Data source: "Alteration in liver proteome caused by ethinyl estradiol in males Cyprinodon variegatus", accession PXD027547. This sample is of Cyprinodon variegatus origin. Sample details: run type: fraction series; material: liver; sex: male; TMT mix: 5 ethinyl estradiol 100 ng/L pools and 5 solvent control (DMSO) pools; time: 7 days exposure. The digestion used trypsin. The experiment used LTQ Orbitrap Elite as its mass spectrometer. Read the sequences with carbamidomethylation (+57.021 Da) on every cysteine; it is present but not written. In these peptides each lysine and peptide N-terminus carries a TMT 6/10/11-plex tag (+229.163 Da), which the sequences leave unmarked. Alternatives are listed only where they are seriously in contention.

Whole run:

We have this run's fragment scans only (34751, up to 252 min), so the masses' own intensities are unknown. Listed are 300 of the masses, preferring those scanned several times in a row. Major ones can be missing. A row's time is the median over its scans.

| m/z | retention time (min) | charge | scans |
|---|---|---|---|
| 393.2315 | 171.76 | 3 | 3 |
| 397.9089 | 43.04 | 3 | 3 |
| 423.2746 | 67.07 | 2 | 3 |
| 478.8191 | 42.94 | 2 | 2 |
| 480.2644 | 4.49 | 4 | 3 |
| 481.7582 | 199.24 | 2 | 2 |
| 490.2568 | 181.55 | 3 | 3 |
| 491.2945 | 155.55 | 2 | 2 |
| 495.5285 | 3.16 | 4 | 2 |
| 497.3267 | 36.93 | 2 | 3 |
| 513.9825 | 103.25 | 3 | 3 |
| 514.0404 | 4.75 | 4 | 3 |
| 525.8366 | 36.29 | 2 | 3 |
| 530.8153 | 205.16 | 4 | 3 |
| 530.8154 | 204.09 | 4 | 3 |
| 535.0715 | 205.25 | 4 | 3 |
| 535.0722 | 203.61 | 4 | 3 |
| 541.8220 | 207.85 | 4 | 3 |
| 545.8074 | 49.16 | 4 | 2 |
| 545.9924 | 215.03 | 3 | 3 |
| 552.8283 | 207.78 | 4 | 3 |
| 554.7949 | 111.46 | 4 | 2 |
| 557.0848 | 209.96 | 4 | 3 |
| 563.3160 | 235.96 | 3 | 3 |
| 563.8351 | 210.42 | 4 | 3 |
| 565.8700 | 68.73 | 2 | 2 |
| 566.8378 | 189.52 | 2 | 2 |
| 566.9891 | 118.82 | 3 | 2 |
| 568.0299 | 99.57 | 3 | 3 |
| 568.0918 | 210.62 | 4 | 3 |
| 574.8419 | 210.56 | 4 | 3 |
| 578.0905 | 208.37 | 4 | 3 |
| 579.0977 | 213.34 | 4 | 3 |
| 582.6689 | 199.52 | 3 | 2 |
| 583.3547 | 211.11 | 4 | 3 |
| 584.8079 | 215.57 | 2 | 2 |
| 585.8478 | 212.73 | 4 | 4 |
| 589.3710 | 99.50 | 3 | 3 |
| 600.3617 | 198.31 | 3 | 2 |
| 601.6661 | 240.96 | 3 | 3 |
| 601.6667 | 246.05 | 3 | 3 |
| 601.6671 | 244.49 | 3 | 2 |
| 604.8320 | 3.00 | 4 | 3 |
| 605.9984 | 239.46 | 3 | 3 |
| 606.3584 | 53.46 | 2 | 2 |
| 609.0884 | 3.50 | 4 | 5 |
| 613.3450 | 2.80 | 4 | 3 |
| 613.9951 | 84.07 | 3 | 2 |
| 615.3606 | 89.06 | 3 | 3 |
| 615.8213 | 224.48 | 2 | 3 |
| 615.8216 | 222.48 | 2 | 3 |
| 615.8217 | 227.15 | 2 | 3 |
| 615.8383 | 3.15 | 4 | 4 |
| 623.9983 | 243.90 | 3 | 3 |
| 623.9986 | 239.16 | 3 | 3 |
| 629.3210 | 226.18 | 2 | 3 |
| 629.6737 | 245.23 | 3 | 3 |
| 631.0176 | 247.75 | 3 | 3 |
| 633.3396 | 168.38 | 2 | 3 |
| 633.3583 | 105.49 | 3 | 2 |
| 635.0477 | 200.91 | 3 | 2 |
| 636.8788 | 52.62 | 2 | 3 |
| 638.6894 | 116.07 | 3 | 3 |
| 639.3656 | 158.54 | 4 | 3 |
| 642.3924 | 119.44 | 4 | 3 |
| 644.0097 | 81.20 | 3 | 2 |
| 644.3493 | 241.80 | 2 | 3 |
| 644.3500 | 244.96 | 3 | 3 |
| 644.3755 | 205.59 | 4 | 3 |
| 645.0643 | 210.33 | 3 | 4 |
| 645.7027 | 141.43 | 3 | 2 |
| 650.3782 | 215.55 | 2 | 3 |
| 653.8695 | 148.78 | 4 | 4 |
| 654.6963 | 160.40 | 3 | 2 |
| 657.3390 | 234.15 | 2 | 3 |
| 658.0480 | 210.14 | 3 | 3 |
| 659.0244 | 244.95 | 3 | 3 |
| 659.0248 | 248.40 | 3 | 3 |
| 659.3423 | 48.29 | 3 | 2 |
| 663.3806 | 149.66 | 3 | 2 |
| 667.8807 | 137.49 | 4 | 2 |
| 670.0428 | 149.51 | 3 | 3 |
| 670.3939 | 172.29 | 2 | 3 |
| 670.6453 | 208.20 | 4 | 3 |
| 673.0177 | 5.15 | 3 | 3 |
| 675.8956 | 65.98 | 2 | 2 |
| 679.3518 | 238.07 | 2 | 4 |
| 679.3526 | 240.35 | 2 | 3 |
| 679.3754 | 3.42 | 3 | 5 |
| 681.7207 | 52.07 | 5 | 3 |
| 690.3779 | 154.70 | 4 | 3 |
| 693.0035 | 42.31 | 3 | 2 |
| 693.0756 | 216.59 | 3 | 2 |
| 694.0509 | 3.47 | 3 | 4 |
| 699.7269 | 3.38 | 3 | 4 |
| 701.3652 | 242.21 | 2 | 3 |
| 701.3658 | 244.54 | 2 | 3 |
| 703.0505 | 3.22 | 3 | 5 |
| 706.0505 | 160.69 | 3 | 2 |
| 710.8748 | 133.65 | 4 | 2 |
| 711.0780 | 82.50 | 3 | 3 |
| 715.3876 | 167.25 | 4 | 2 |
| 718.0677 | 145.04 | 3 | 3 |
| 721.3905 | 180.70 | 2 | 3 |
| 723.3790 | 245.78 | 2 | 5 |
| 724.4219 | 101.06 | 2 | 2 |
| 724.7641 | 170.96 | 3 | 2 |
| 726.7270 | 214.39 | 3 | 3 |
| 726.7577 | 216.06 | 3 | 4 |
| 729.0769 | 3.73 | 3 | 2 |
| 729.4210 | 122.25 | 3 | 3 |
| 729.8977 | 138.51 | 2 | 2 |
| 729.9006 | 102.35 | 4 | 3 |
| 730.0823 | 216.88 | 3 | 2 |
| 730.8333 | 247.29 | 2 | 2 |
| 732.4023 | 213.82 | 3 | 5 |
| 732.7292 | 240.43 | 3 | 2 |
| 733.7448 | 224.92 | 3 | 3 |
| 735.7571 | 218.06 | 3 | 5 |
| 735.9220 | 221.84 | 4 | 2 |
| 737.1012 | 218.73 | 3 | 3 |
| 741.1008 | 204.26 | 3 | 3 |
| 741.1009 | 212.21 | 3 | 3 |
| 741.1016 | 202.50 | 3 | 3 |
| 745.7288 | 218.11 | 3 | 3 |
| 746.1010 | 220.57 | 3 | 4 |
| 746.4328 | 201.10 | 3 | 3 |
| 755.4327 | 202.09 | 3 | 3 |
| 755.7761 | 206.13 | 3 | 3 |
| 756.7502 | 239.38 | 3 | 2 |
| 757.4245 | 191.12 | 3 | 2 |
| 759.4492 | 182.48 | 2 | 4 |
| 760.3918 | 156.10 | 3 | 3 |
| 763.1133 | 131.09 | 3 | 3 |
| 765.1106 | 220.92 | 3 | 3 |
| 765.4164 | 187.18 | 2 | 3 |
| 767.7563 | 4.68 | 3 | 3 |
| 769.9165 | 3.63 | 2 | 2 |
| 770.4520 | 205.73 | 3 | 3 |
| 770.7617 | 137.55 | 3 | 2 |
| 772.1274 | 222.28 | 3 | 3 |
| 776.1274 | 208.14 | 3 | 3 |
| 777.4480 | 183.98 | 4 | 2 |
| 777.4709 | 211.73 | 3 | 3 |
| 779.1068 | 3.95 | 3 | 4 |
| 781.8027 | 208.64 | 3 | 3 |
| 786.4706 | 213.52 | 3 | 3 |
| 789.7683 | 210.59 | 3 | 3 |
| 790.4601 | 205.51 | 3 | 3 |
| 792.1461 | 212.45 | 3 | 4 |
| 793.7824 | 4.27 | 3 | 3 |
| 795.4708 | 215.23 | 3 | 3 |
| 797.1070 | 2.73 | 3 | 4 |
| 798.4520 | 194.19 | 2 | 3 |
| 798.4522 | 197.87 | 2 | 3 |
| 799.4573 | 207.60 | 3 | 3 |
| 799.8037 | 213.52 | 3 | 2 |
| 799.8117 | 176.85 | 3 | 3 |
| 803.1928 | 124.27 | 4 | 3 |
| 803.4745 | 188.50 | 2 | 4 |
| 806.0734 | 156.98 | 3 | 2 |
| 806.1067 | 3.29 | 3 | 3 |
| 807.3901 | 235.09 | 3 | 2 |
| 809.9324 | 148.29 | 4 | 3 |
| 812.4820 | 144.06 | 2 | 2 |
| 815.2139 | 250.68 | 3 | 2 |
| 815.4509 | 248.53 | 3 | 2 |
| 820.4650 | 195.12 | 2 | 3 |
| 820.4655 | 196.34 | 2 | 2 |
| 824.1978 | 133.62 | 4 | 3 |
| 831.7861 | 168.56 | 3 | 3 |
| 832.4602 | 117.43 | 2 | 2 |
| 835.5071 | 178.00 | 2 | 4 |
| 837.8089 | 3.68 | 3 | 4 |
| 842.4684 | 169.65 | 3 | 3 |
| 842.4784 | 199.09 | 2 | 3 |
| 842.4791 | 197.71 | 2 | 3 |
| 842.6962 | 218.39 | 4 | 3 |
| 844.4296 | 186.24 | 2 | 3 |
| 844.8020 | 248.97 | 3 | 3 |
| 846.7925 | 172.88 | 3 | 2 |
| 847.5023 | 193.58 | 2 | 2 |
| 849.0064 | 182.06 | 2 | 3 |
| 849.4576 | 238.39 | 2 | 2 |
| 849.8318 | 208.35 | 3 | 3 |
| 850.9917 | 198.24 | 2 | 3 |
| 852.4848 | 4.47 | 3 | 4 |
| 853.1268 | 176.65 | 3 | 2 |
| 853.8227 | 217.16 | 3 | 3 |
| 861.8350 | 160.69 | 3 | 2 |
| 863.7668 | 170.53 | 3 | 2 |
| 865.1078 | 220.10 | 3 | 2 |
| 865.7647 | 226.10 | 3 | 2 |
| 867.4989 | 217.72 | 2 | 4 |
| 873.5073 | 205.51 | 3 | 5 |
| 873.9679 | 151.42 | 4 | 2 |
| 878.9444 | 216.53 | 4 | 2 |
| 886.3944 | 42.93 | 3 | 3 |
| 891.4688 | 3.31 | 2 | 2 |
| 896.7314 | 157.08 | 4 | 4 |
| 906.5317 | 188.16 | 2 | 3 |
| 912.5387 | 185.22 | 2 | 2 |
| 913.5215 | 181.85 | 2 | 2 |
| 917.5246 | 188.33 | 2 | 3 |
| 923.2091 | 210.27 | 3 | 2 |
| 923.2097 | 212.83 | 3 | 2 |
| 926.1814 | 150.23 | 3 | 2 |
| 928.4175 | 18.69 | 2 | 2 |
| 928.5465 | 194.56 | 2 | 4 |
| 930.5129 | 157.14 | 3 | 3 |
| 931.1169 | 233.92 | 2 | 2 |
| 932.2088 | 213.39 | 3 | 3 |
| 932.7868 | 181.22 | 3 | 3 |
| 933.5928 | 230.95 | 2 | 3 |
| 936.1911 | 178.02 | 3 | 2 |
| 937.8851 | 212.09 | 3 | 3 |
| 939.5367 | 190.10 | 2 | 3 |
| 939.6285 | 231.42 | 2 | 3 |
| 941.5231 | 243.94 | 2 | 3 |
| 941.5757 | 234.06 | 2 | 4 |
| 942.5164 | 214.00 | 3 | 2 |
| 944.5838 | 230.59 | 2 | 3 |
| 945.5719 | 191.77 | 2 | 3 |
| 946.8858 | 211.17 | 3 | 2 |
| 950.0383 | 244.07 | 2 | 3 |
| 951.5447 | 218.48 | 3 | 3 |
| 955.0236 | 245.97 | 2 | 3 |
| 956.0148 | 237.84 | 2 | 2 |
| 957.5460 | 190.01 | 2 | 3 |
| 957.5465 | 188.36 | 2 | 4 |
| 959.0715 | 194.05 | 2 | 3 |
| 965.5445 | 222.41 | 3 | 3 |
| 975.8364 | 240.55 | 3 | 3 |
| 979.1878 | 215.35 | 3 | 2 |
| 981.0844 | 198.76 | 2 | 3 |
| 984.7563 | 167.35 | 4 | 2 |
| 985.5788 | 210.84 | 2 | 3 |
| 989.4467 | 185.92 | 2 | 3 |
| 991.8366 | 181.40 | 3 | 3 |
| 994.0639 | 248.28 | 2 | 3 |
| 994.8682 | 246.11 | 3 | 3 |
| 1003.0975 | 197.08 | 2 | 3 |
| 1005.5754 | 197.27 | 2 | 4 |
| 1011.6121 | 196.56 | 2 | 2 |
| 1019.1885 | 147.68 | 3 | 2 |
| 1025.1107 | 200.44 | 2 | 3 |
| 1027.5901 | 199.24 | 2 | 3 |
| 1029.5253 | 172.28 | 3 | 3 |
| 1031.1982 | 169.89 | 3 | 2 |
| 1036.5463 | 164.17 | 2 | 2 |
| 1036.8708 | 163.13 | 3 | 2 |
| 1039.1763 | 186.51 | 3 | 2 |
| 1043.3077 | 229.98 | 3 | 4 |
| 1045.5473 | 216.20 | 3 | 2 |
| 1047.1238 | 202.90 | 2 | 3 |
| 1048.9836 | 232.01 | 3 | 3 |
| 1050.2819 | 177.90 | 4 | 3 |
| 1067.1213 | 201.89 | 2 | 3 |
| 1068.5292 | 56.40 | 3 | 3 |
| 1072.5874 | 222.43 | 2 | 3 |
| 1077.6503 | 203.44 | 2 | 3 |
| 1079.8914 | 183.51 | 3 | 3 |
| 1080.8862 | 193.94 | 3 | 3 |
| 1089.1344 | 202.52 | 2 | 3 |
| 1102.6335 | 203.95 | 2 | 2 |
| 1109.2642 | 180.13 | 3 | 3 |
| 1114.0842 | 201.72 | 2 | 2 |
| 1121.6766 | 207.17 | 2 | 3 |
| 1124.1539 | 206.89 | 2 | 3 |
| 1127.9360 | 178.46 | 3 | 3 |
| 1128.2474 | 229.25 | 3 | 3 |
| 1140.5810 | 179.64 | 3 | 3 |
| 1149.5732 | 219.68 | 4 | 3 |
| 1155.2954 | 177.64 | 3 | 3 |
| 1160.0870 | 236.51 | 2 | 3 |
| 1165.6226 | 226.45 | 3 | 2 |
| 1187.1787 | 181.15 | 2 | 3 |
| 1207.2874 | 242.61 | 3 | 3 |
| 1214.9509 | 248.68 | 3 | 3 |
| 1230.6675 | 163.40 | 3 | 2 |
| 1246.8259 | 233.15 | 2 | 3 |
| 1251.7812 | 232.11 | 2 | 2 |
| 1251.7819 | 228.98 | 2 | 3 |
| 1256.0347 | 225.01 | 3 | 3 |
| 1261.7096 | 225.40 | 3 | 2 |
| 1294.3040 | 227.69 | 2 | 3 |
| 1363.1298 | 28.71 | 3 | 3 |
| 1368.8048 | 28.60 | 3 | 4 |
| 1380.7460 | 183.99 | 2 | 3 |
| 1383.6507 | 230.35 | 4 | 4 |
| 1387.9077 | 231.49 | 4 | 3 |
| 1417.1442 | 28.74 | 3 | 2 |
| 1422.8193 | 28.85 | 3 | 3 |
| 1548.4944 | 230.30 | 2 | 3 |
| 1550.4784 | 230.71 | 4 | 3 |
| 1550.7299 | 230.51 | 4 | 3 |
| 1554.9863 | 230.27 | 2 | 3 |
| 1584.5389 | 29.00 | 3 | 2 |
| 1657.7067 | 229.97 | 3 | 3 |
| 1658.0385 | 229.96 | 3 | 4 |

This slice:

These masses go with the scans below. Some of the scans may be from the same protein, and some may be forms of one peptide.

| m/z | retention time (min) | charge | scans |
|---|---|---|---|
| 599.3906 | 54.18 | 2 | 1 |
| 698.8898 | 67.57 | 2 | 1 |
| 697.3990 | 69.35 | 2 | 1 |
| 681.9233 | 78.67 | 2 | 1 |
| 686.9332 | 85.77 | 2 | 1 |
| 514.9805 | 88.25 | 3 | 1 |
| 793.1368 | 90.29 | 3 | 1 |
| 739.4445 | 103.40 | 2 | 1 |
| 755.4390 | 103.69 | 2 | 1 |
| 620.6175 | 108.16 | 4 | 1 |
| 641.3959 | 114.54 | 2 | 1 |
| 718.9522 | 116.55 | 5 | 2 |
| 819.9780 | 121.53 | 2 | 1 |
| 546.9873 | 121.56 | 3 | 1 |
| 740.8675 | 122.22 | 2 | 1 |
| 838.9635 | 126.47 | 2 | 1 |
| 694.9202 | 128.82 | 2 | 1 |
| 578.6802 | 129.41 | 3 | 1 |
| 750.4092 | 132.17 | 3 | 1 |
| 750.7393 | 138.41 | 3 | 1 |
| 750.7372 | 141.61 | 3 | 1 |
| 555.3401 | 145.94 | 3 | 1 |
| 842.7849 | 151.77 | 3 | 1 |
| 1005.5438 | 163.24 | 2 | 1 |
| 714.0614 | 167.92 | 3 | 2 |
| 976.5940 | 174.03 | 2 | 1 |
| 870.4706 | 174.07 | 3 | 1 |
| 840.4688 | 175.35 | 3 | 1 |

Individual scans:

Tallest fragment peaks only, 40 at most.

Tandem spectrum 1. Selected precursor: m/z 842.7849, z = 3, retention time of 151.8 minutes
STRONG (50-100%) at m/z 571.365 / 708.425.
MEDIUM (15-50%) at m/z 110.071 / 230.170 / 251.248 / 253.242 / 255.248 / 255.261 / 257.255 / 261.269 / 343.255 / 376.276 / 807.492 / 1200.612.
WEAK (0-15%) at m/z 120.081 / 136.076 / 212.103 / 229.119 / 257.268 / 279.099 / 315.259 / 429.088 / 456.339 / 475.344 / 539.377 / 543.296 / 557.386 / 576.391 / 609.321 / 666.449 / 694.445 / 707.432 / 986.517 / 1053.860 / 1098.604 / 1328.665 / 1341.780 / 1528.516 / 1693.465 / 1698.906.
Best candidate: LIDHVYDDQVIDYMTVK picked at isotope +1 (confidence 99%)
Source protein: Dolichyl-diphosphooligosaccharide--protein glycosyltransferase subunit 1 (A0A3Q2GGC5)
Fragment matches:
ion	m/z
y1	376.28
y2	475.34
y3	576.39
y4	707.43
y7	1098.60
b1	343.26
b2	456.34
b3	571.37
b4	708.43
b5	807.49
b7²⁺	543.30
b8	1200.61
b9	1328.67
a1	315.26
int ID	229.12
int YD	279.10
H immonium	110.07
Y immonium	136.08
intact tag	230.17

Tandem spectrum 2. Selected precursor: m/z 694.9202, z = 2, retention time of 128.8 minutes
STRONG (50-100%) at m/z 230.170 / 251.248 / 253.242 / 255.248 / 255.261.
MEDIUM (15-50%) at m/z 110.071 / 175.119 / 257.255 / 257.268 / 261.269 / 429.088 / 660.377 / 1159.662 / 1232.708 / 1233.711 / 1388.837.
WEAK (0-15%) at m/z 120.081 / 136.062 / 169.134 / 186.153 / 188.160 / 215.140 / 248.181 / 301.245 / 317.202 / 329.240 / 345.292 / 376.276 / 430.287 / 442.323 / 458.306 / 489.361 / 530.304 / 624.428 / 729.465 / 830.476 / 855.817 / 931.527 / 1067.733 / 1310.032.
Best candidate: SLTEVATLVAR (confidence 90%)
Source protein: Nicastrin (A0A3Q2GC55)
Fragment matches:
ion	m/z
y1	175.12
y4	458.31
y7	729.47
b1	317.20
b2	430.29
b4	660.38
b6	830.48
b7	931.53
precursor	1388.84
intact tag	230.17

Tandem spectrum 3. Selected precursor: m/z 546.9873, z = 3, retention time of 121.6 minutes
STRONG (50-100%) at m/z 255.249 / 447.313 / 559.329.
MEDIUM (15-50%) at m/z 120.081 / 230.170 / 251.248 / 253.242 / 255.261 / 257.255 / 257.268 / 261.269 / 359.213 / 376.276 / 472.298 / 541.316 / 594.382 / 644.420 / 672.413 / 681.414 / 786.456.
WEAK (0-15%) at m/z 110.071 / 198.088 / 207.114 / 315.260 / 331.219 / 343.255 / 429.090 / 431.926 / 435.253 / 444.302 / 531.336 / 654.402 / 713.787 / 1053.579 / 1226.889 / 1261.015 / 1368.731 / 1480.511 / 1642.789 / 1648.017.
Best candidate: ELSLNTASFAK (confidence 99%)
Source protein: Sorting nexin-1 (A0A3Q2CTD2)
Fragment matches:
ion	m/z
y1	376.28
y2	447.31
y3	594.38
y4	681.41
b1	359.21
b2	472.30
b3	559.33
b4	672.41
b5	786.46
b4-H2O	654.40
a1	331.22
a2	444.30
a3	531.34
a4	644.42
precursor-NH3³⁺	541.32
F immonium	120.08
intact tag	230.17

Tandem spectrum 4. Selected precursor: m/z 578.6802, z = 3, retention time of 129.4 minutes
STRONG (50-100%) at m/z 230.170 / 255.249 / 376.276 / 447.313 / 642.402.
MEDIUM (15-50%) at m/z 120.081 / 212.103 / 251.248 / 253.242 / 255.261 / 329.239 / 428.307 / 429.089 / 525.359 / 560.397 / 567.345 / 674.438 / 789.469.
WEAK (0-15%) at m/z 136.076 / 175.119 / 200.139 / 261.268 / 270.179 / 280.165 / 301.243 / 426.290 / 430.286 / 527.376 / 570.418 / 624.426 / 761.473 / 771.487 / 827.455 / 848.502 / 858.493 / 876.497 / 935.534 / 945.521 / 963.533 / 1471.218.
Best candidate: VVVDFSSPNIAK (confidence 99%)
Source protein: Arginine--tRNA ligase, cytoplasmic (A0A3Q2DE16)
Fragment matches:
ion	m/z
y1	376.28
y2	447.31
y3	560.40
y4	674.44
y5	771.49
b1	329.24
b2	428.31
b3	527.38
b4	642.40
b5	789.47
b6	876.50
b7	963.53
y2-NH3	430.29
b6-H2O	858.49
b7-H2O	945.52
a1	301.24
a5	761.47
a6	848.50
a7	935.53
int PN	212.10
F immonium	120.08
intact tag	230.17

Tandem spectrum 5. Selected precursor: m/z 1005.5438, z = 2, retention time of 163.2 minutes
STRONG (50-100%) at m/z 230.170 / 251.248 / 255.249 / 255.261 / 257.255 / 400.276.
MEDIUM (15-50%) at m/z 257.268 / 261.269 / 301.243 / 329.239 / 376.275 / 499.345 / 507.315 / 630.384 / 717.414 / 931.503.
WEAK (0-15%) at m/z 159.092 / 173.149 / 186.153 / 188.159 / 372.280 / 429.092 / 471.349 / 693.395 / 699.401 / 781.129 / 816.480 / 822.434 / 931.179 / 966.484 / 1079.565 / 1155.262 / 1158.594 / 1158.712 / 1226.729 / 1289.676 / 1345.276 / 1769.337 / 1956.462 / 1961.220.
Best candidate: VAVMSVDLGSEWMK (confidence 99%)
Source protein: Hypoxia up-regulated protein 1 (A0A3Q2FCG5)
Fragment matches:
ion	m/z
y1	376.28
y2	507.32
y3	693.40
y4	822.43
y6	966.48
y7	1079.57
b1	329.24
b2	400.28
b3	499.35
b4	630.38
b5	717.41
b6	816.48
b7	931.50
b5-H2O	699.40
a1	301.24
a2	372.28
a3	471.35
W immonium	159.09
intact tag	230.17

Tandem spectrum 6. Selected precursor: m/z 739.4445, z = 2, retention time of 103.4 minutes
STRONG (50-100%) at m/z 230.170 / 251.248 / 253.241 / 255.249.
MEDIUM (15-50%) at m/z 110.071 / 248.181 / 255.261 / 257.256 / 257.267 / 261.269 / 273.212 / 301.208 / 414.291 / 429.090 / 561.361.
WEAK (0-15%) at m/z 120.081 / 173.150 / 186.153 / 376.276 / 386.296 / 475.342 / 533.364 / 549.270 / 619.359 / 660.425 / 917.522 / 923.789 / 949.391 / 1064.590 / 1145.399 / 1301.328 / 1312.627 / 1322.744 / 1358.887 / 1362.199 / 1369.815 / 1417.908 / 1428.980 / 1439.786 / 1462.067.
Best candidate: ALFVQAGGEK (confidence 90%)
Source protein: Nicastrin (A0A3Q2GC55)
Fragment matches:
ion	m/z
y1	376.28
y4	619.36
y7	917.52
y8	1064.59
b1	301.21
b2	414.29
b3	561.36
b4	660.43
a1	273.21
a2	386.30
a3	533.36
F immonium	120.08
intact tag	230.17

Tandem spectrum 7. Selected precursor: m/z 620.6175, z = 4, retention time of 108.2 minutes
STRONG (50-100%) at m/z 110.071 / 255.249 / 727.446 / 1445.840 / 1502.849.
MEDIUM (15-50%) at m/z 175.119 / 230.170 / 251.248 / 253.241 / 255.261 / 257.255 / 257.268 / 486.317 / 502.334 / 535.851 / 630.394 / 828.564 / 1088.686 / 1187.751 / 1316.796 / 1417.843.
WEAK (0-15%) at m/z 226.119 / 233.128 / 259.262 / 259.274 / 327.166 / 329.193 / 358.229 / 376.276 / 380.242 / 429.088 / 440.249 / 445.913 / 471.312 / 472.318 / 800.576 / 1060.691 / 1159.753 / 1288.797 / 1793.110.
Best candidate: QLKPYVEEGLHPQTIIR (confidence 99%)
Source protein: T-complex protein 1 subunit eta (A0A3Q2CMR5)
Fragment matches:
ion	m/z
y1	175.12
y4	502.33
y5	630.39
y6	727.45
b1	358.23
b2	471.31
b3	828.56
b5	1088.69
b6	1187.75
b7	1316.80
b8	1445.84
b9	1502.85
a3	800.58
a5	1060.69
a6	1159.75
a7	1288.80
a8	1417.84
int PQ	226.12
int PQT	327.17
int PQTI	440.25
H immonium	110.07
intact tag	230.17

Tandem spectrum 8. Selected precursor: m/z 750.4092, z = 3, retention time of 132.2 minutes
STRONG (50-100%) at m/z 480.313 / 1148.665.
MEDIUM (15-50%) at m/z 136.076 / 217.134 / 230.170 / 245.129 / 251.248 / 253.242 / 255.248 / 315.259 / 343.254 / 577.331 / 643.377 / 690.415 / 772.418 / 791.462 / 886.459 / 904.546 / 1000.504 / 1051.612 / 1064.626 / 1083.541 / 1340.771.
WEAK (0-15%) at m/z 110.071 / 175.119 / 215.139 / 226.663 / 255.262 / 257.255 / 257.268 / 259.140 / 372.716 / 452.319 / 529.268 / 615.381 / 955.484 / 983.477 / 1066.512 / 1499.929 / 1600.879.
Best candidate: IHYENNTPFLTITSITR (confidence 99%)
Source protein: Dolichyl-diphosphooligosaccharide--protein glycosyltransferase subunit 1 (A0A3Q2GGC5)
Fragment matches:
ion	m/z
y1	175.12
y5	577.33
y6	690.42
y7	791.46
y8	904.55
y9	1051.61
y10	1148.67
b1	343.25
b2	480.31
b3	643.38
b4	772.42
b5	886.46
b6	1000.50
y2-NH3	259.14
b6-NH3	983.48
b7-H2O	1083.54
a1	315.26
a2	452.32
a3	615.38
int LT	215.14
int PF-CO	217.13
int PF	245.13
H immonium	110.07
Y immonium	136.08
intact tag	230.17

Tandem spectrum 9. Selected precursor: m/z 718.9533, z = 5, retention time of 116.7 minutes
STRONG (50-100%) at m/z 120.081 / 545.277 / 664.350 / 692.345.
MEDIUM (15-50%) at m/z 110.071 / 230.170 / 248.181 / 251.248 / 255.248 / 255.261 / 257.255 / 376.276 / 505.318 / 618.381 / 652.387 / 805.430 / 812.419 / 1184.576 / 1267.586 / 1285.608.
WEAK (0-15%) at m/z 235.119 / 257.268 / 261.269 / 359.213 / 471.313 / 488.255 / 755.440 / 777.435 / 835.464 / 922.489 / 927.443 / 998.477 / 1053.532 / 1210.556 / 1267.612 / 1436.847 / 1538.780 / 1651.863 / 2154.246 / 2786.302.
Best candidate: TN(+0.98)GVHSEEDSDLFAEATVELSLDSPRTERR (confidence 60%); or GTCM(+15.99)GSPLGKPTCRCPVGFSGPFCEK (confidence 15%); or other (confidence 25%)
Source protein: Sorting nexin-1 (A0A3Q2CTD2), if the peptide is right
Fragment matches for the first candidate:
ion	m/z
y5²⁺	359.21
H immonium	110.07
F immonium	120.08
intact tag	230.17

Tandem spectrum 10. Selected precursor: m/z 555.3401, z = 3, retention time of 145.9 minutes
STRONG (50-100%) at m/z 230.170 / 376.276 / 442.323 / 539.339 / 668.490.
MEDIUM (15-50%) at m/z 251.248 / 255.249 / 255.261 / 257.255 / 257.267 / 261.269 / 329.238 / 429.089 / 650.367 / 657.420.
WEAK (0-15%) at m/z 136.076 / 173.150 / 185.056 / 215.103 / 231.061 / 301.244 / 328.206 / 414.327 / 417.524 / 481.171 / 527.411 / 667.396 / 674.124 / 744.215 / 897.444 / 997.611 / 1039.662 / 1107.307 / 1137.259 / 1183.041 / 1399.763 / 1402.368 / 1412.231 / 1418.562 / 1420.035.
Best candidate: VLLLVDDQYK (confidence 99%)
Source protein: ER membrane protein complex subunit 1 (A0A3Q2C949)
Fragment matches:
ion	m/z
y1	376.28
y2	539.34
y3	667.40
y5	897.44
b1	329.24
b2	442.32
b4	668.49
b7	997.61
y3-NH3	650.37
a1	301.24
a2	414.33
a3	527.41
int VD	215.10
int DD	231.06
Y immonium	136.08
intact tag	230.17

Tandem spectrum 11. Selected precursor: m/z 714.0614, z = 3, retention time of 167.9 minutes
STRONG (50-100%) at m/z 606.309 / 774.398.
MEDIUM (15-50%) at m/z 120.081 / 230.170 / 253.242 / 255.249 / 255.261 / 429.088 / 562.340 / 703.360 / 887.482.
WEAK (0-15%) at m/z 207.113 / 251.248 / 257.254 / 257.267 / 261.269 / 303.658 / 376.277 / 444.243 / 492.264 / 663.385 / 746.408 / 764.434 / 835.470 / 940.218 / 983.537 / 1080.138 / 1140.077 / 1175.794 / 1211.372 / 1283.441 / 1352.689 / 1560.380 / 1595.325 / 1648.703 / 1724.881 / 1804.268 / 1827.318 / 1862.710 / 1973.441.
Best candidate: DFNPALLASFATTGEK (confidence 99%)
Source protein: ER membrane protein complex subunit 1 (A0A3Q2C949)
Fragment matches:
ion	m/z
y1	376.28
y3	562.34
y4	663.39
y5	764.43
y6	835.47
b2	492.26
b3	606.31
b4	703.36
b5	774.40
b6	887.48
b7-NH3	983.54
F immonium	120.08
intact tag	230.17

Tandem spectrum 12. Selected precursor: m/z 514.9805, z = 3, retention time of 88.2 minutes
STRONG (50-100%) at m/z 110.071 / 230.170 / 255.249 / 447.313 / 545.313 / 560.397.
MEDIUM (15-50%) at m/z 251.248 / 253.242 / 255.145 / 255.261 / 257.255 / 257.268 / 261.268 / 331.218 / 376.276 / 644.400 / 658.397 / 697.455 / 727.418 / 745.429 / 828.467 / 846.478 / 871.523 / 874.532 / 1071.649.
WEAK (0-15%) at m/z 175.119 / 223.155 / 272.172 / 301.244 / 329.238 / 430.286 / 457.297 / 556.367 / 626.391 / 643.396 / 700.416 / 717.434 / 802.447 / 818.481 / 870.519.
Best candidate: TVDLSTHLAK (confidence 99%)
Source protein: Dolichyl-diphosphooligosaccharide--protein glycosyltransferase subunit 1 (A0A3Q2GGC5)
Fragment matches:
ion	m/z
y1	376.28
y2	447.31
y3	560.40
y4	697.46
b1	331.22
b2	430.29
b3	545.31
b4	658.40
b5	745.43
b6	846.48
b5-H2O	727.42
b6-H2O	828.47
a5	717.43
a6	818.48
H immonium	110.07
intact tag	230.17

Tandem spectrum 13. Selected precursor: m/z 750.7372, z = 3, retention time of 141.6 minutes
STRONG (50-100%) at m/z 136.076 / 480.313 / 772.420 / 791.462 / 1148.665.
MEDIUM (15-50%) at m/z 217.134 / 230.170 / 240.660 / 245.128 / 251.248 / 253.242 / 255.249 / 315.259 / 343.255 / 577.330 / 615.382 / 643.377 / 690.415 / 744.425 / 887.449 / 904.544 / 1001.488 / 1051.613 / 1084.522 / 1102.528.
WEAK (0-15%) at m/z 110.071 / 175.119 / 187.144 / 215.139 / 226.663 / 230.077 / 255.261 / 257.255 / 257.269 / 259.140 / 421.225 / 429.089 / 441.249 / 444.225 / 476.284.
Compared with scan 8, the neutral mass is about 0.98 Da heavier. The peaks in common include that scan's b4, y1, y5, y6, y7, y8, y9 and y10. Shifted by that mass: that scan's b5 to 887.45, b6 to 1001.49.
Best candidate: IHYEN(+0.98)NTPFLTITSITR (confidence 95%)
Source protein: Dolichyl-diphosphooligosaccharide--protein glycosyltransferase subunit 1 (A0A3Q2GGC5)
Fragment matches:
ion	m/z
y1	175.12
y4	476.28
y5	577.33
y6	690.42
y7	791.46
y8	904.54
y9	1051.61
y10	1148.67
b1	343.26
b2	480.31
b2²⁺	240.66
b3	643.38
b4	772.42
b5	887.45
b5²⁺	444.23
b6	1001.49
b7	1102.53
y2-NH3	259.14
b7-H2O	1084.52
a1	315.26
a3	615.38
a4	744.43
int LT-CO	187.14
int LT	215.14
int PF-CO	217.13
int N(+0.98)N	230.08
int PF	245.13
H immonium	110.07
Y immonium	136.08
intact tag	230.17

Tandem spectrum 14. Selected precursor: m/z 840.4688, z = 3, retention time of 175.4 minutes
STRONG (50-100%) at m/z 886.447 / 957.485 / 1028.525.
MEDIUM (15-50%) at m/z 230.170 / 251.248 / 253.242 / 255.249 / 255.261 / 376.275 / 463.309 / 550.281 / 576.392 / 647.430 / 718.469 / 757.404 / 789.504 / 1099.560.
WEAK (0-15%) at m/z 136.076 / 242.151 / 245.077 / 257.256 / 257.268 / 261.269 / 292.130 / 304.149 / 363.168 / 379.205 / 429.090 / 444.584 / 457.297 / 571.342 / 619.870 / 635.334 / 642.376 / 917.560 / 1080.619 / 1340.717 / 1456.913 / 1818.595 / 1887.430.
Best candidate: NINADEAAALGAVYQAAALSK (confidence 99%)
Source protein: Hypoxia up-regulated protein 1 (A0A3Q2FCG5)
Fragment matches:
ion	m/z
y1	376.28
y2	463.31
y3	576.39
y4	647.43
y5	718.47
y6	789.50
y7	917.56
y8	1080.62
b2	457.30
b3	571.34
b4	642.38
b5	757.40
b6	886.45
b7	957.49
b8	1028.53
b9	1099.56
int ALG	242.15
int DE	245.08
int YQ	292.13
int YQA	363.17
Y immonium	136.08
intact tag	230.17

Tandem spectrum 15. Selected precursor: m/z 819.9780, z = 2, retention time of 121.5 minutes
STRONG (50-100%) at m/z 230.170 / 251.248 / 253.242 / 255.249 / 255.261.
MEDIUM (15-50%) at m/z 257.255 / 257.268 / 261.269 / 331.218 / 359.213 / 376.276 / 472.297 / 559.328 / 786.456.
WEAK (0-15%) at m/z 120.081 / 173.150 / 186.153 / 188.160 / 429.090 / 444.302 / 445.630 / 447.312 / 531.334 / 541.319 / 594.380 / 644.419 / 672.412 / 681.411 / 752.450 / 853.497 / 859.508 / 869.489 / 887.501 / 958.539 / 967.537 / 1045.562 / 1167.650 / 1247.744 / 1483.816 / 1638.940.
The same neutral mass as scan 3, at another charge and at about the same time. The peaks in common include that scan's b2, b3, b4, b5, y1, y2, y3 and y4.
Best candidate: ELSLNTASFAK (confidence 99%)
Source protein: Sorting nexin-1 (A0A3Q2CTD2)
Fragment matches:
ion	m/z
y1	376.28
y2	447.31
y3	594.38
y4	681.41
y5	752.45
y6	853.50
y7	967.54
y9	1167.65
b1	359.21
b2	472.30
b3	559.33
b4	672.41
b5	786.46
b6	887.50
b7	958.54
b8	1045.56
b3-H2O	541.32
b6-H2O	869.49
a1	331.22
a2	444.30
a3	531.33
a4	644.42
a6	859.51
precursor	1638.94
F immonium	120.08
intact tag	230.17

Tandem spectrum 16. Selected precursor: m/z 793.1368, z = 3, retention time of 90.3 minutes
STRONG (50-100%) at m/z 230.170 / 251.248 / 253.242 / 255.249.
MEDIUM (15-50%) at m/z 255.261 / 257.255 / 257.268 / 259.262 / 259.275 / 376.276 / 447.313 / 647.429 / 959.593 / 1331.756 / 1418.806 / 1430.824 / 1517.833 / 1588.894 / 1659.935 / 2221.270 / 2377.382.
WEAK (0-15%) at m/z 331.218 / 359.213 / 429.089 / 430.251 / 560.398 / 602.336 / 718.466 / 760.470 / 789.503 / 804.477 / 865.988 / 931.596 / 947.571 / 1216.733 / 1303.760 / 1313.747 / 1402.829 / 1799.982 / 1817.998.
Best candidate: EAATKPSTSVSAAASLAK (confidence 99%)
Source protein: Sorting nexin-1 (A0A3Q2CTD2)
Fragment matches:
ion	m/z
y1	376.28
y2	447.31
y3	560.40
y4	647.43
y5	718.47
y6	789.50
y8	947.57
y13	1418.81
b1	359.21
b2	430.25
b4	602.34
b5	959.59
b9	1331.76
b10	1430.82
b12	1588.89
b13	1659.94
b14²⁺	865.99
b15	1818.00
b9-H2O	1313.75
b15-H2O	1799.98
a1	331.22
a5	931.60
a9	1303.76
a10	1402.83
precursor	2377.38
intact tag	230.17

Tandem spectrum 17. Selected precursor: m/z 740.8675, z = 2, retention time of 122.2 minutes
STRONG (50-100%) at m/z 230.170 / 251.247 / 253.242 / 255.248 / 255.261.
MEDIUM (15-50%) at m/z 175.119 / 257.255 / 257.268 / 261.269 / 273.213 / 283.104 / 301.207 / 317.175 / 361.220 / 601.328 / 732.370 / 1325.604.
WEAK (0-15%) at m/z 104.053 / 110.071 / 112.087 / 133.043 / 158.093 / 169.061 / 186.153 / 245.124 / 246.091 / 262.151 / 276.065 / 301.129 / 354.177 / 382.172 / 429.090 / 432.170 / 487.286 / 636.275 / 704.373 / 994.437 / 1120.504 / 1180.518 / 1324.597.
Best candidate: AWNMICDVSR (confidence 99%)
Source protein: Arginine--tRNA ligase, cytoplasmic (A0A3Q2DE16)
Fragment matches:
ion	m/z
y1	175.12
y2	262.15
y3	361.22
y5	636.28
y8	994.44
y9	1180.52
b1	301.21
b2	487.29
b3	601.33
b4	732.37
b7	1120.50
y1-NH3	158.09
y2-NH3	245.12
a1	273.21
a4	704.37
int WNM	432.17
M immonium	104.05
R-NH3 immonium	112.09
C(cam) immonium	133.04
intact tag	230.17

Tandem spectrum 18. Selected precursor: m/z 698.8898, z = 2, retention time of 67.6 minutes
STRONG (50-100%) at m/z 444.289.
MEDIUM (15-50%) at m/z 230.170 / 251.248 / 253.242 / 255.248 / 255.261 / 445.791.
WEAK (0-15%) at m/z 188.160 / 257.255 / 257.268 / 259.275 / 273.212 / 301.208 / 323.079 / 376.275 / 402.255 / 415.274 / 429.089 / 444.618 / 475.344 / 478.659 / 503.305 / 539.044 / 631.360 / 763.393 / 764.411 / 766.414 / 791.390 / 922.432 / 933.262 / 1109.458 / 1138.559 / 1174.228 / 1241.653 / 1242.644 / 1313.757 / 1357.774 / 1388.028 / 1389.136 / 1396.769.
Best candidate: ATTQCMVK (confidence 90%)
Source protein: Complement C8 alpha chain (A0A3Q2E5N9)
Fragment matches:
ion	m/z
y1	376.28
y2	475.34
y4	766.41
b1	301.21
b2	402.26
b3	503.31
b4	631.36
b5	791.39
b6	922.43
a1	273.21
a5	763.39
precursor	1396.77
intact tag	230.17

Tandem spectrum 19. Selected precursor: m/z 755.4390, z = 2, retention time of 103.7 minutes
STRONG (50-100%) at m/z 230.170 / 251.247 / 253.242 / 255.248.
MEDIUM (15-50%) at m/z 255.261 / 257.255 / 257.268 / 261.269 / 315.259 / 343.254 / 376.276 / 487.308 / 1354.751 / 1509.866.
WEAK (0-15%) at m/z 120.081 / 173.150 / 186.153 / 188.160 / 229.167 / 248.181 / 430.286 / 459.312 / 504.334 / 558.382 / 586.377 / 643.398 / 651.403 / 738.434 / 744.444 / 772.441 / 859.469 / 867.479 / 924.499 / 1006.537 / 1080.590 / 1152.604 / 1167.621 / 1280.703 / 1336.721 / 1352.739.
Best candidate: LSGVGESFQK (confidence 99%)
Source protein: Hypoxia up-regulated protein 1 (A0A3Q2FCG5)
Fragment matches:
ion	m/z
y1	376.28
y2	504.33
y3	651.40
y4	738.43
y5	867.48
y6	924.50
y8	1080.59
y9	1167.62
b1	343.25
b2	430.29
b3	487.31
b4	586.38
b5	643.40
b6	772.44
b7	859.47
b8	1006.54
a1	315.26
a3	459.31
a4	558.38
a6	744.44
precursor	1509.87
F immonium	120.08
intact tag	230.17

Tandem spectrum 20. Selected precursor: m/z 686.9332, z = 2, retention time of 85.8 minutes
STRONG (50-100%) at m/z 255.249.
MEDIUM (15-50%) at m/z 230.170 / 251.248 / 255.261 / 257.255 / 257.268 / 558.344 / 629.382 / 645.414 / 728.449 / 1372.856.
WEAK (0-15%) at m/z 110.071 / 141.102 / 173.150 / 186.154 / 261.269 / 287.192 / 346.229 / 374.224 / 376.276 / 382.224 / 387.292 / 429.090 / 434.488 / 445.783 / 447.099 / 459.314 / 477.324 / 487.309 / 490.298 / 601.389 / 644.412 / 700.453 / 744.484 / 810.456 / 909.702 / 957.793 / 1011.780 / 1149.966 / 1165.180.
Best candidate: GSLAAVPATK (confidence 99%)
Source protein: acetyl-CoA C-acetyltransferase (A0A3Q2DB27)
Fragment matches:
ion	m/z
y1	376.28
y2	477.32
y4	645.41
y5	744.48
b1	287.19
b2	374.22
b3	487.31
b4	558.34
b5	629.38
b6	728.45
a2	346.23
a3	459.31
a5	601.39
a6	700.45
precursor	1372.86
intact tag	230.17

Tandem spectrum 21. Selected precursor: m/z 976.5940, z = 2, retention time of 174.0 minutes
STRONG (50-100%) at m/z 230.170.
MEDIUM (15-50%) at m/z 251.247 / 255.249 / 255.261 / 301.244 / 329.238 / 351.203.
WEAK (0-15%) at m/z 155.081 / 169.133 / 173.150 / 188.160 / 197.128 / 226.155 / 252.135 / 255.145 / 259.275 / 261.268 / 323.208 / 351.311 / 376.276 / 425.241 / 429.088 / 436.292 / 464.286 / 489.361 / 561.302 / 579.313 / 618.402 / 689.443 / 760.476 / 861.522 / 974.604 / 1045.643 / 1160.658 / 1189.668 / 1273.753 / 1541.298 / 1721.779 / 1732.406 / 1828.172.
Best candidate: VPGPVLDALTAAELK (confidence 99%)
Source protein: Hypoxia up-regulated protein 1 (A0A3Q2FCG5)
Fragment matches:
ion	m/z
y1	376.28
y2	489.36
y3	618.40
y4	689.44
y5	760.48
y6	861.52
y7	974.60
y8	1045.64
y9	1160.66
y10	1273.75
b1	329.24
a1	301.24
int PGP	252.14
int PGPV	351.20
int PVLD	425.24
int PGPVL	464.29
int PGPVLD	579.31
intact tag	230.17

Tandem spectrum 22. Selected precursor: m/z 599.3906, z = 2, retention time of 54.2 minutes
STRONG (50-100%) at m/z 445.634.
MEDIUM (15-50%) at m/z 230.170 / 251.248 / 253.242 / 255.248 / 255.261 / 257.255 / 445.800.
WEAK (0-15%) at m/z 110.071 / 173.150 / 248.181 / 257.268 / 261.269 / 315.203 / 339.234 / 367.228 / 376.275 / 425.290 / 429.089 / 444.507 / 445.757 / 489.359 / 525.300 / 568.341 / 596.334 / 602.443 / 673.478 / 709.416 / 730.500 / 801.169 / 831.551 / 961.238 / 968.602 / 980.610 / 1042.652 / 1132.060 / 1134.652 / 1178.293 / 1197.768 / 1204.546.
Best candidate: HTGAILK (confidence 90%)
Source protein: Dolichyl-diphosphooligosaccharide--protein glycosyltransferase subunit 1 (A0A3Q2GGC5)
Fragment matches:
ion	m/z
y1	376.28
y2	489.36
y3	602.44
y4	673.48
y5	730.50
y6	831.55
b1	367.23
b3	525.30
b4	596.33
b5	709.42
a1	339.23
a4	568.34
precursor	1197.77
H immonium	110.07
intact tag	230.17

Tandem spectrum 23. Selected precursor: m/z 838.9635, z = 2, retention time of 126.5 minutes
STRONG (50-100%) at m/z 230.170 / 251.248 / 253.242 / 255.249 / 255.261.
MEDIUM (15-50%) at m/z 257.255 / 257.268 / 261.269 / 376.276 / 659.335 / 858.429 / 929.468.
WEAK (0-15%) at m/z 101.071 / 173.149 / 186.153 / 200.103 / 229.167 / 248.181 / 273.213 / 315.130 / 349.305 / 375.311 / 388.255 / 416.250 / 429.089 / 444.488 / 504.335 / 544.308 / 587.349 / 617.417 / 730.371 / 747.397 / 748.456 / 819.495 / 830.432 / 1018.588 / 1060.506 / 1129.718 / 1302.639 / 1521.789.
Best candidate: WQDAQAMLQK (confidence 99%)
Source protein: Sorting nexin-1 (A0A3Q2CTD2)
Fragment matches:
ion	m/z
y1	376.28
y2	504.34
y3	617.42
y4	748.46
y5	819.50
y7	1018.59
b1	416.25
b2	544.31
b3	659.34
b4	730.37
b5	858.43
b6	929.47
b7	1060.51
a1	388.26
a5	830.43
int QDA	315.13
Q immonium	101.07
intact tag	230.17

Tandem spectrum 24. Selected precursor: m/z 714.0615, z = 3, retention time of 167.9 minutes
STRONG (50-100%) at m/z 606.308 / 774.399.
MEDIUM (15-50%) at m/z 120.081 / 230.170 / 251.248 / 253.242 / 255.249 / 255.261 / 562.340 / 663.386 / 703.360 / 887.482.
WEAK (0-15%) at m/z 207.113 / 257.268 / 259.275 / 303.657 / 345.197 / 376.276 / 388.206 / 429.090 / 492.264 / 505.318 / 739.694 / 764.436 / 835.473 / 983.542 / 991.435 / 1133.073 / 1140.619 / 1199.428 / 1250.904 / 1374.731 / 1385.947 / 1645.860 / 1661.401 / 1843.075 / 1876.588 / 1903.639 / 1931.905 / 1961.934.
Same precursor as scan 11 and at about the same time. Recurring here: that scan's b4, b5, b6, y1, y3, y4, y5 and y6.
Best candidate: DFNPALLASFATTGEK (confidence 99%)
Source protein: ER membrane protein complex subunit 1 (A0A3Q2C949)
Fragment matches:
ion	m/z
y1	376.28
y2	505.32
y3	562.34
y4	663.39
y5	764.44
y6	835.47
y9	1140.62
b1	345.20
b2	492.26
b3	606.31
b4	703.36
b5	774.40
b6	887.48
b7-NH3	983.54
F immonium	120.08
intact tag	230.17

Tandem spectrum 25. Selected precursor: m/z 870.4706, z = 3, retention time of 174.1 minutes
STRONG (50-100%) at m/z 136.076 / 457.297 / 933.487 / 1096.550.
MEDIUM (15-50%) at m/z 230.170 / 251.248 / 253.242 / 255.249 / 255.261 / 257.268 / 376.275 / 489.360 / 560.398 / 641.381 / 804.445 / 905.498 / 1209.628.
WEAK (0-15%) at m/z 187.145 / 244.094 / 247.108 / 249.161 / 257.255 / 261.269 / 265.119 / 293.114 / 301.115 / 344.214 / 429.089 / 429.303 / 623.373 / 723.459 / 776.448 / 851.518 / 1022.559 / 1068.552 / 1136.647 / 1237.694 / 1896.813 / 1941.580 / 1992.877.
Best candidate: NLPSYEYLYTLGDQYALK (confidence 99%)
Source protein: Dolichyl-diphosphooligosaccharide--protein glycosyltransferase subunit 1 (A0A3Q2GGC5)
Fragment matches:
ion	m/z
y1	376.28
y2	489.36
y3	560.40
y4	723.46
y5	851.52
y8	1136.65
y9	1237.69
b1	344.21
b2	457.30
b4	641.38
b5	804.45
b6	933.49
b7	1096.55
b8	1209.63
b4-H2O	623.37
a2	429.30
a5	776.45
a6	905.50
a7	1068.55
int DQ	244.09
int YT-H2O	247.11
int YT	265.12
int YE	293.11
int GDQ	301.12
Y immonium	136.08
intact tag	230.17

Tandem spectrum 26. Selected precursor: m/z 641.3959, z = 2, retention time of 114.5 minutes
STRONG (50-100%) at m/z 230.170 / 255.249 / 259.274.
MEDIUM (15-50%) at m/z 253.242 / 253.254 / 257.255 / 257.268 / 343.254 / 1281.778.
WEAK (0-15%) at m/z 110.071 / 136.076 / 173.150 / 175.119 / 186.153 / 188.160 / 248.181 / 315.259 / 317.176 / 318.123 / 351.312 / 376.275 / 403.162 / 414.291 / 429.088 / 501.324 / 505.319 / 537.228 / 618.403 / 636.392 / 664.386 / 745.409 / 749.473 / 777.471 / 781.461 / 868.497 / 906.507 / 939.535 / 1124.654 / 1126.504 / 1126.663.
Best candidate: LASYLEK (confidence 95%)
Fragment matches:
ion	m/z
y1	376.28
y2	505.32
y3	618.40
y4	781.46
y5	868.50
y6	939.54
b1	343.25
b2	414.29
b3	501.32
b4	664.39
b5	777.47
b6	906.51
a1	315.26
a4	636.39
a5	749.47
precursor	1281.78
Y immonium	136.08
intact tag	230.17

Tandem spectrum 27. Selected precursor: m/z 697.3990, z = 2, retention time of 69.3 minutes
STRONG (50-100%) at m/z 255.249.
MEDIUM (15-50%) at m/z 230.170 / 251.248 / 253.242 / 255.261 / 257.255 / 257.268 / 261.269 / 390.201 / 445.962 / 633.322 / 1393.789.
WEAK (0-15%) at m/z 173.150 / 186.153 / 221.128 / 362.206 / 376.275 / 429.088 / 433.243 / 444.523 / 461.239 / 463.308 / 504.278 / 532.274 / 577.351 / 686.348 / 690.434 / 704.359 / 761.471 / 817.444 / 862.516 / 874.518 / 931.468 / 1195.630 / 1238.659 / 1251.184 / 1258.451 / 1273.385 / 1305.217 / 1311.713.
Best candidate: CAATALNSK (confidence 99%)
Source protein: T-complex protein 1 subunit eta (A0A3Q2CMR5)
Fragment matches:
ion	m/z
y1	376.28
y2	463.31
y3	577.35
y4	690.43
y5	761.47
y6	862.52
b1	390.20
b2	461.24
b3	532.27
b4	633.32
b5	704.36
b6	817.44
b5-H2O	686.35
a1	362.21
a2	433.24
a3	504.28
precursor	1393.79
intact tag	230.17

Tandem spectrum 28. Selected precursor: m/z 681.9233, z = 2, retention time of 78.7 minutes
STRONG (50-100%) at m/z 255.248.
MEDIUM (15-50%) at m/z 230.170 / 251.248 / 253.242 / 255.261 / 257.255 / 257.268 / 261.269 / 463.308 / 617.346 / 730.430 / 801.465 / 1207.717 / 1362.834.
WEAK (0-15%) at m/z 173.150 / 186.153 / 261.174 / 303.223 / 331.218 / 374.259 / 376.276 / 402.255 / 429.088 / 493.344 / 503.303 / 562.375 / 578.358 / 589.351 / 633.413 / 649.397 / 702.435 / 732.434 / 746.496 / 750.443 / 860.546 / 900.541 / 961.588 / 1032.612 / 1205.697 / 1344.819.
Best candidate: TATNLAVSK (confidence 99%)
Source protein: T-complex protein 1 subunit eta (A0A3Q2CMR5)
Fragment matches:
ion	m/z
y1	376.28
y2	463.31
y3	562.38
y4	633.41
y5	746.50
y6	860.55
y7	961.59
b1	331.22
b2	402.26
b3	503.30
b4	617.35
b5	730.43
b6	801.47
b7	900.54
a1	303.22
a2	374.26
a4	589.35
a5	702.44
precursor	1362.83
intact tag	230.17

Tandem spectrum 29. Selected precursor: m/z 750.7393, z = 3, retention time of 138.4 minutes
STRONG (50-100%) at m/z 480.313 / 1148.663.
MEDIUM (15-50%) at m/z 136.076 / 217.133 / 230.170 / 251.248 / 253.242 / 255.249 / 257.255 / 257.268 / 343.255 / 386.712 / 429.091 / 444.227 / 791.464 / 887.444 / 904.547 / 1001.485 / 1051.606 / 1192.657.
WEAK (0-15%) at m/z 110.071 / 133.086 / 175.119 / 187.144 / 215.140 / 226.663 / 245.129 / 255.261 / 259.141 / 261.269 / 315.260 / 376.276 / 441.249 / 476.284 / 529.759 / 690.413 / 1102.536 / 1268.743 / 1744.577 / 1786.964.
The same precursor as scan 13, but 3 min earlier. The peaks in common include scan 13's b7, y1, y4, y6, y7, y8, y9 and y10.
Best candidate: IHYEN(+0.98)NTPFLTITSITR (confidence 99%)
Source protein: Dolichyl-diphosphooligosaccharide--protein glycosyltransferase subunit 1 (A0A3Q2GGC5)
Fragment matches:
ion	m/z
y1	175.12
y4	476.28
y6	690.41
y7	791.46
y8	904.55
y9	1051.61
y10	1148.66
b1	343.26
b2	480.31
b4²⁺	386.71
b5	887.44
b5²⁺	444.23
b6	1001.49
b7	1102.54
y2-NH3	259.14
a1	315.26
int LT-CO	187.14
int LT	215.14
int PF-CO	217.13
int PF	245.13
H immonium	110.07
Y immonium	136.08
intact tag	230.17

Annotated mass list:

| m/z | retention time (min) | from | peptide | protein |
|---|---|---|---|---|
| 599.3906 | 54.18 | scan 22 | HTGAILK | Dolichyl-diphosphooligosaccharide--protein glycosyltransferase subunit 1 (A0A3Q2GGC5) |
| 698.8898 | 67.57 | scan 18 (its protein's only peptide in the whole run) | ATTQCMVK | Complement C8 alpha chain (A0A3Q2E5N9) (rests on one peptide) |
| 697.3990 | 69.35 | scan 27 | CAATALNSK | T-complex protein 1 subunit eta (A0A3Q2CMR5) |
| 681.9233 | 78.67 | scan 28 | TATNLAVSK | T-complex protein 1 subunit eta (A0A3Q2CMR5) |
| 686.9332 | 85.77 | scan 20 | GSLAAVPATK | acetyl-CoA C-acetyltransferase (A0A3Q2DB27) |
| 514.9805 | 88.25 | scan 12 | TVDLSTHLAK | Dolichyl-diphosphooligosaccharide--protein glycosyltransferase subunit 1 (A0A3Q2GGC5) |
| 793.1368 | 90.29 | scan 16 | EAATKPSTSVSAAASLAK | Sorting nexin-1 (A0A3Q2CTD2) |
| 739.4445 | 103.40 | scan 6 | ALFVQAGGEK | Nicastrin (A0A3Q2GC55) |
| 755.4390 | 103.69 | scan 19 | LSGVGESFQK | Hypoxia up-regulated protein 1 (A0A3Q2FCG5) |
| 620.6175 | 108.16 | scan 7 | QLKPYVEEGLHPQTIIR | T-complex protein 1 subunit eta (A0A3Q2CMR5) |
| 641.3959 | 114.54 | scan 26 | LASYLEK | - |
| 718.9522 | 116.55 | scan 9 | TN(+0.98)GVHSEEDSDLFAEATVELSLDSPRTERR (uncertain) | Sorting nexin-1 (A0A3Q2CTD2), if the peptide is right |
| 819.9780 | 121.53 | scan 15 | ELSLNTASFAK | Sorting nexin-1 (A0A3Q2CTD2) |
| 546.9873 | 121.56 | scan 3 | ELSLNTASFAK | Sorting nexin-1 (A0A3Q2CTD2) |
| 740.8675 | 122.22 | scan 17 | AWNMICDVSR | Arginine--tRNA ligase, cytoplasmic (A0A3Q2DE16) |
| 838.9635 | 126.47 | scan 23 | WQDAQAMLQK | Sorting nexin-1 (A0A3Q2CTD2) |
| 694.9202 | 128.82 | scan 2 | SLTEVATLVAR | Nicastrin (A0A3Q2GC55) |
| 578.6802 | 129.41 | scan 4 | VVVDFSSPNIAK | Arginine--tRNA ligase, cytoplasmic (A0A3Q2DE16) |
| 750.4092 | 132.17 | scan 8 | IHYENNTPFLTITSITR | Dolichyl-diphosphooligosaccharide--protein glycosyltransferase subunit 1 (A0A3Q2GGC5) |
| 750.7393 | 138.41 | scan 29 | IHYEN(+0.98)NTPFLTITSITR | Dolichyl-diphosphooligosaccharide--protein glycosyltransferase subunit 1 (A0A3Q2GGC5) |
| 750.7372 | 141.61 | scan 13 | IHYEN(+0.98)NTPFLTITSITR | Dolichyl-diphosphooligosaccharide--protein glycosyltransferase subunit 1 (A0A3Q2GGC5) |
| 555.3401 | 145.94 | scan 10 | VLLLVDDQYK | ER membrane protein complex subunit 1 (A0A3Q2C949) |
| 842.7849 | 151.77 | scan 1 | LIDHVYDDQVIDYMTVK picked at isotope +1 | Dolichyl-diphosphooligosaccharide--protein glycosyltransferase subunit 1 (A0A3Q2GGC5) |
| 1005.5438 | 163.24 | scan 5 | VAVMSVDLGSEWMK | Hypoxia up-regulated protein 1 (A0A3Q2FCG5) |
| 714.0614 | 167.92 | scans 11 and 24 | DFNPALLASFATTGEK | ER membrane protein complex subunit 1 (A0A3Q2C949) |
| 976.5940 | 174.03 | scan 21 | VPGPVLDALTAAELK | Hypoxia up-regulated protein 1 (A0A3Q2FCG5) |
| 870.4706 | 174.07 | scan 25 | NLPSYEYLYTLGDQYALK | Dolichyl-diphosphooligosaccharide--protein glycosyltransferase subunit 1 (A0A3Q2GGC5) |
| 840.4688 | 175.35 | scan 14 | NINADEAAALGAVYQAAALSK | Hypoxia up-regulated protein 1 (A0A3Q2FCG5) |

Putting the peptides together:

- Scans 1, 8, 12, 13, 22, 25 and 29: 5 peptides of Dolichyl-diphosphooligosaccharide--protein glycosyltransferase subunit 1 (A0A3Q2GGC5). These scans cover residues 35-44, 209-225, 245-251, 328-345 and 348-364 of its 600 residues.
- Scans 2 and 6: 2 peptides of Nicastrin (A0A3Q2GC55). These scans cover residues 474-494 of its 701 residues.
- Scans 3, 15, 16 and 23: 3 peptides of Sorting nexin-1 (A0A3Q2CTD2). These scans cover residues 323-340, 556-566 and 637-646 of its 739 residues. Scan 9 may belong here too.
- Scans 4 and 17: 2 peptides of Arginine--tRNA ligase, cytoplasmic (A0A3Q2DE16). These scans cover residues 194-205 and 307-316 of its 660 residues.
- Scans 5, 14, 19 and 21: 4 peptides of Hypoxia up-regulated protein 1 (A0A3Q2FCG5). These scans cover residues 32-45, 336-350, 385-405 and 498-507 of its 952 residues.
- Scans 7, 27 and 28: 3 peptides of T-complex protein 1 subunit eta (A0A3Q2CMR5). These scans cover residues 107-123, 127-135 and 158-166 of its 546 residues.
- Scans 10, 11 and 24: 2 peptides of ER membrane protein complex subunit 1 (A0A3Q2C949). These scans cover residues 315-330 and 615-624 of its 969 residues.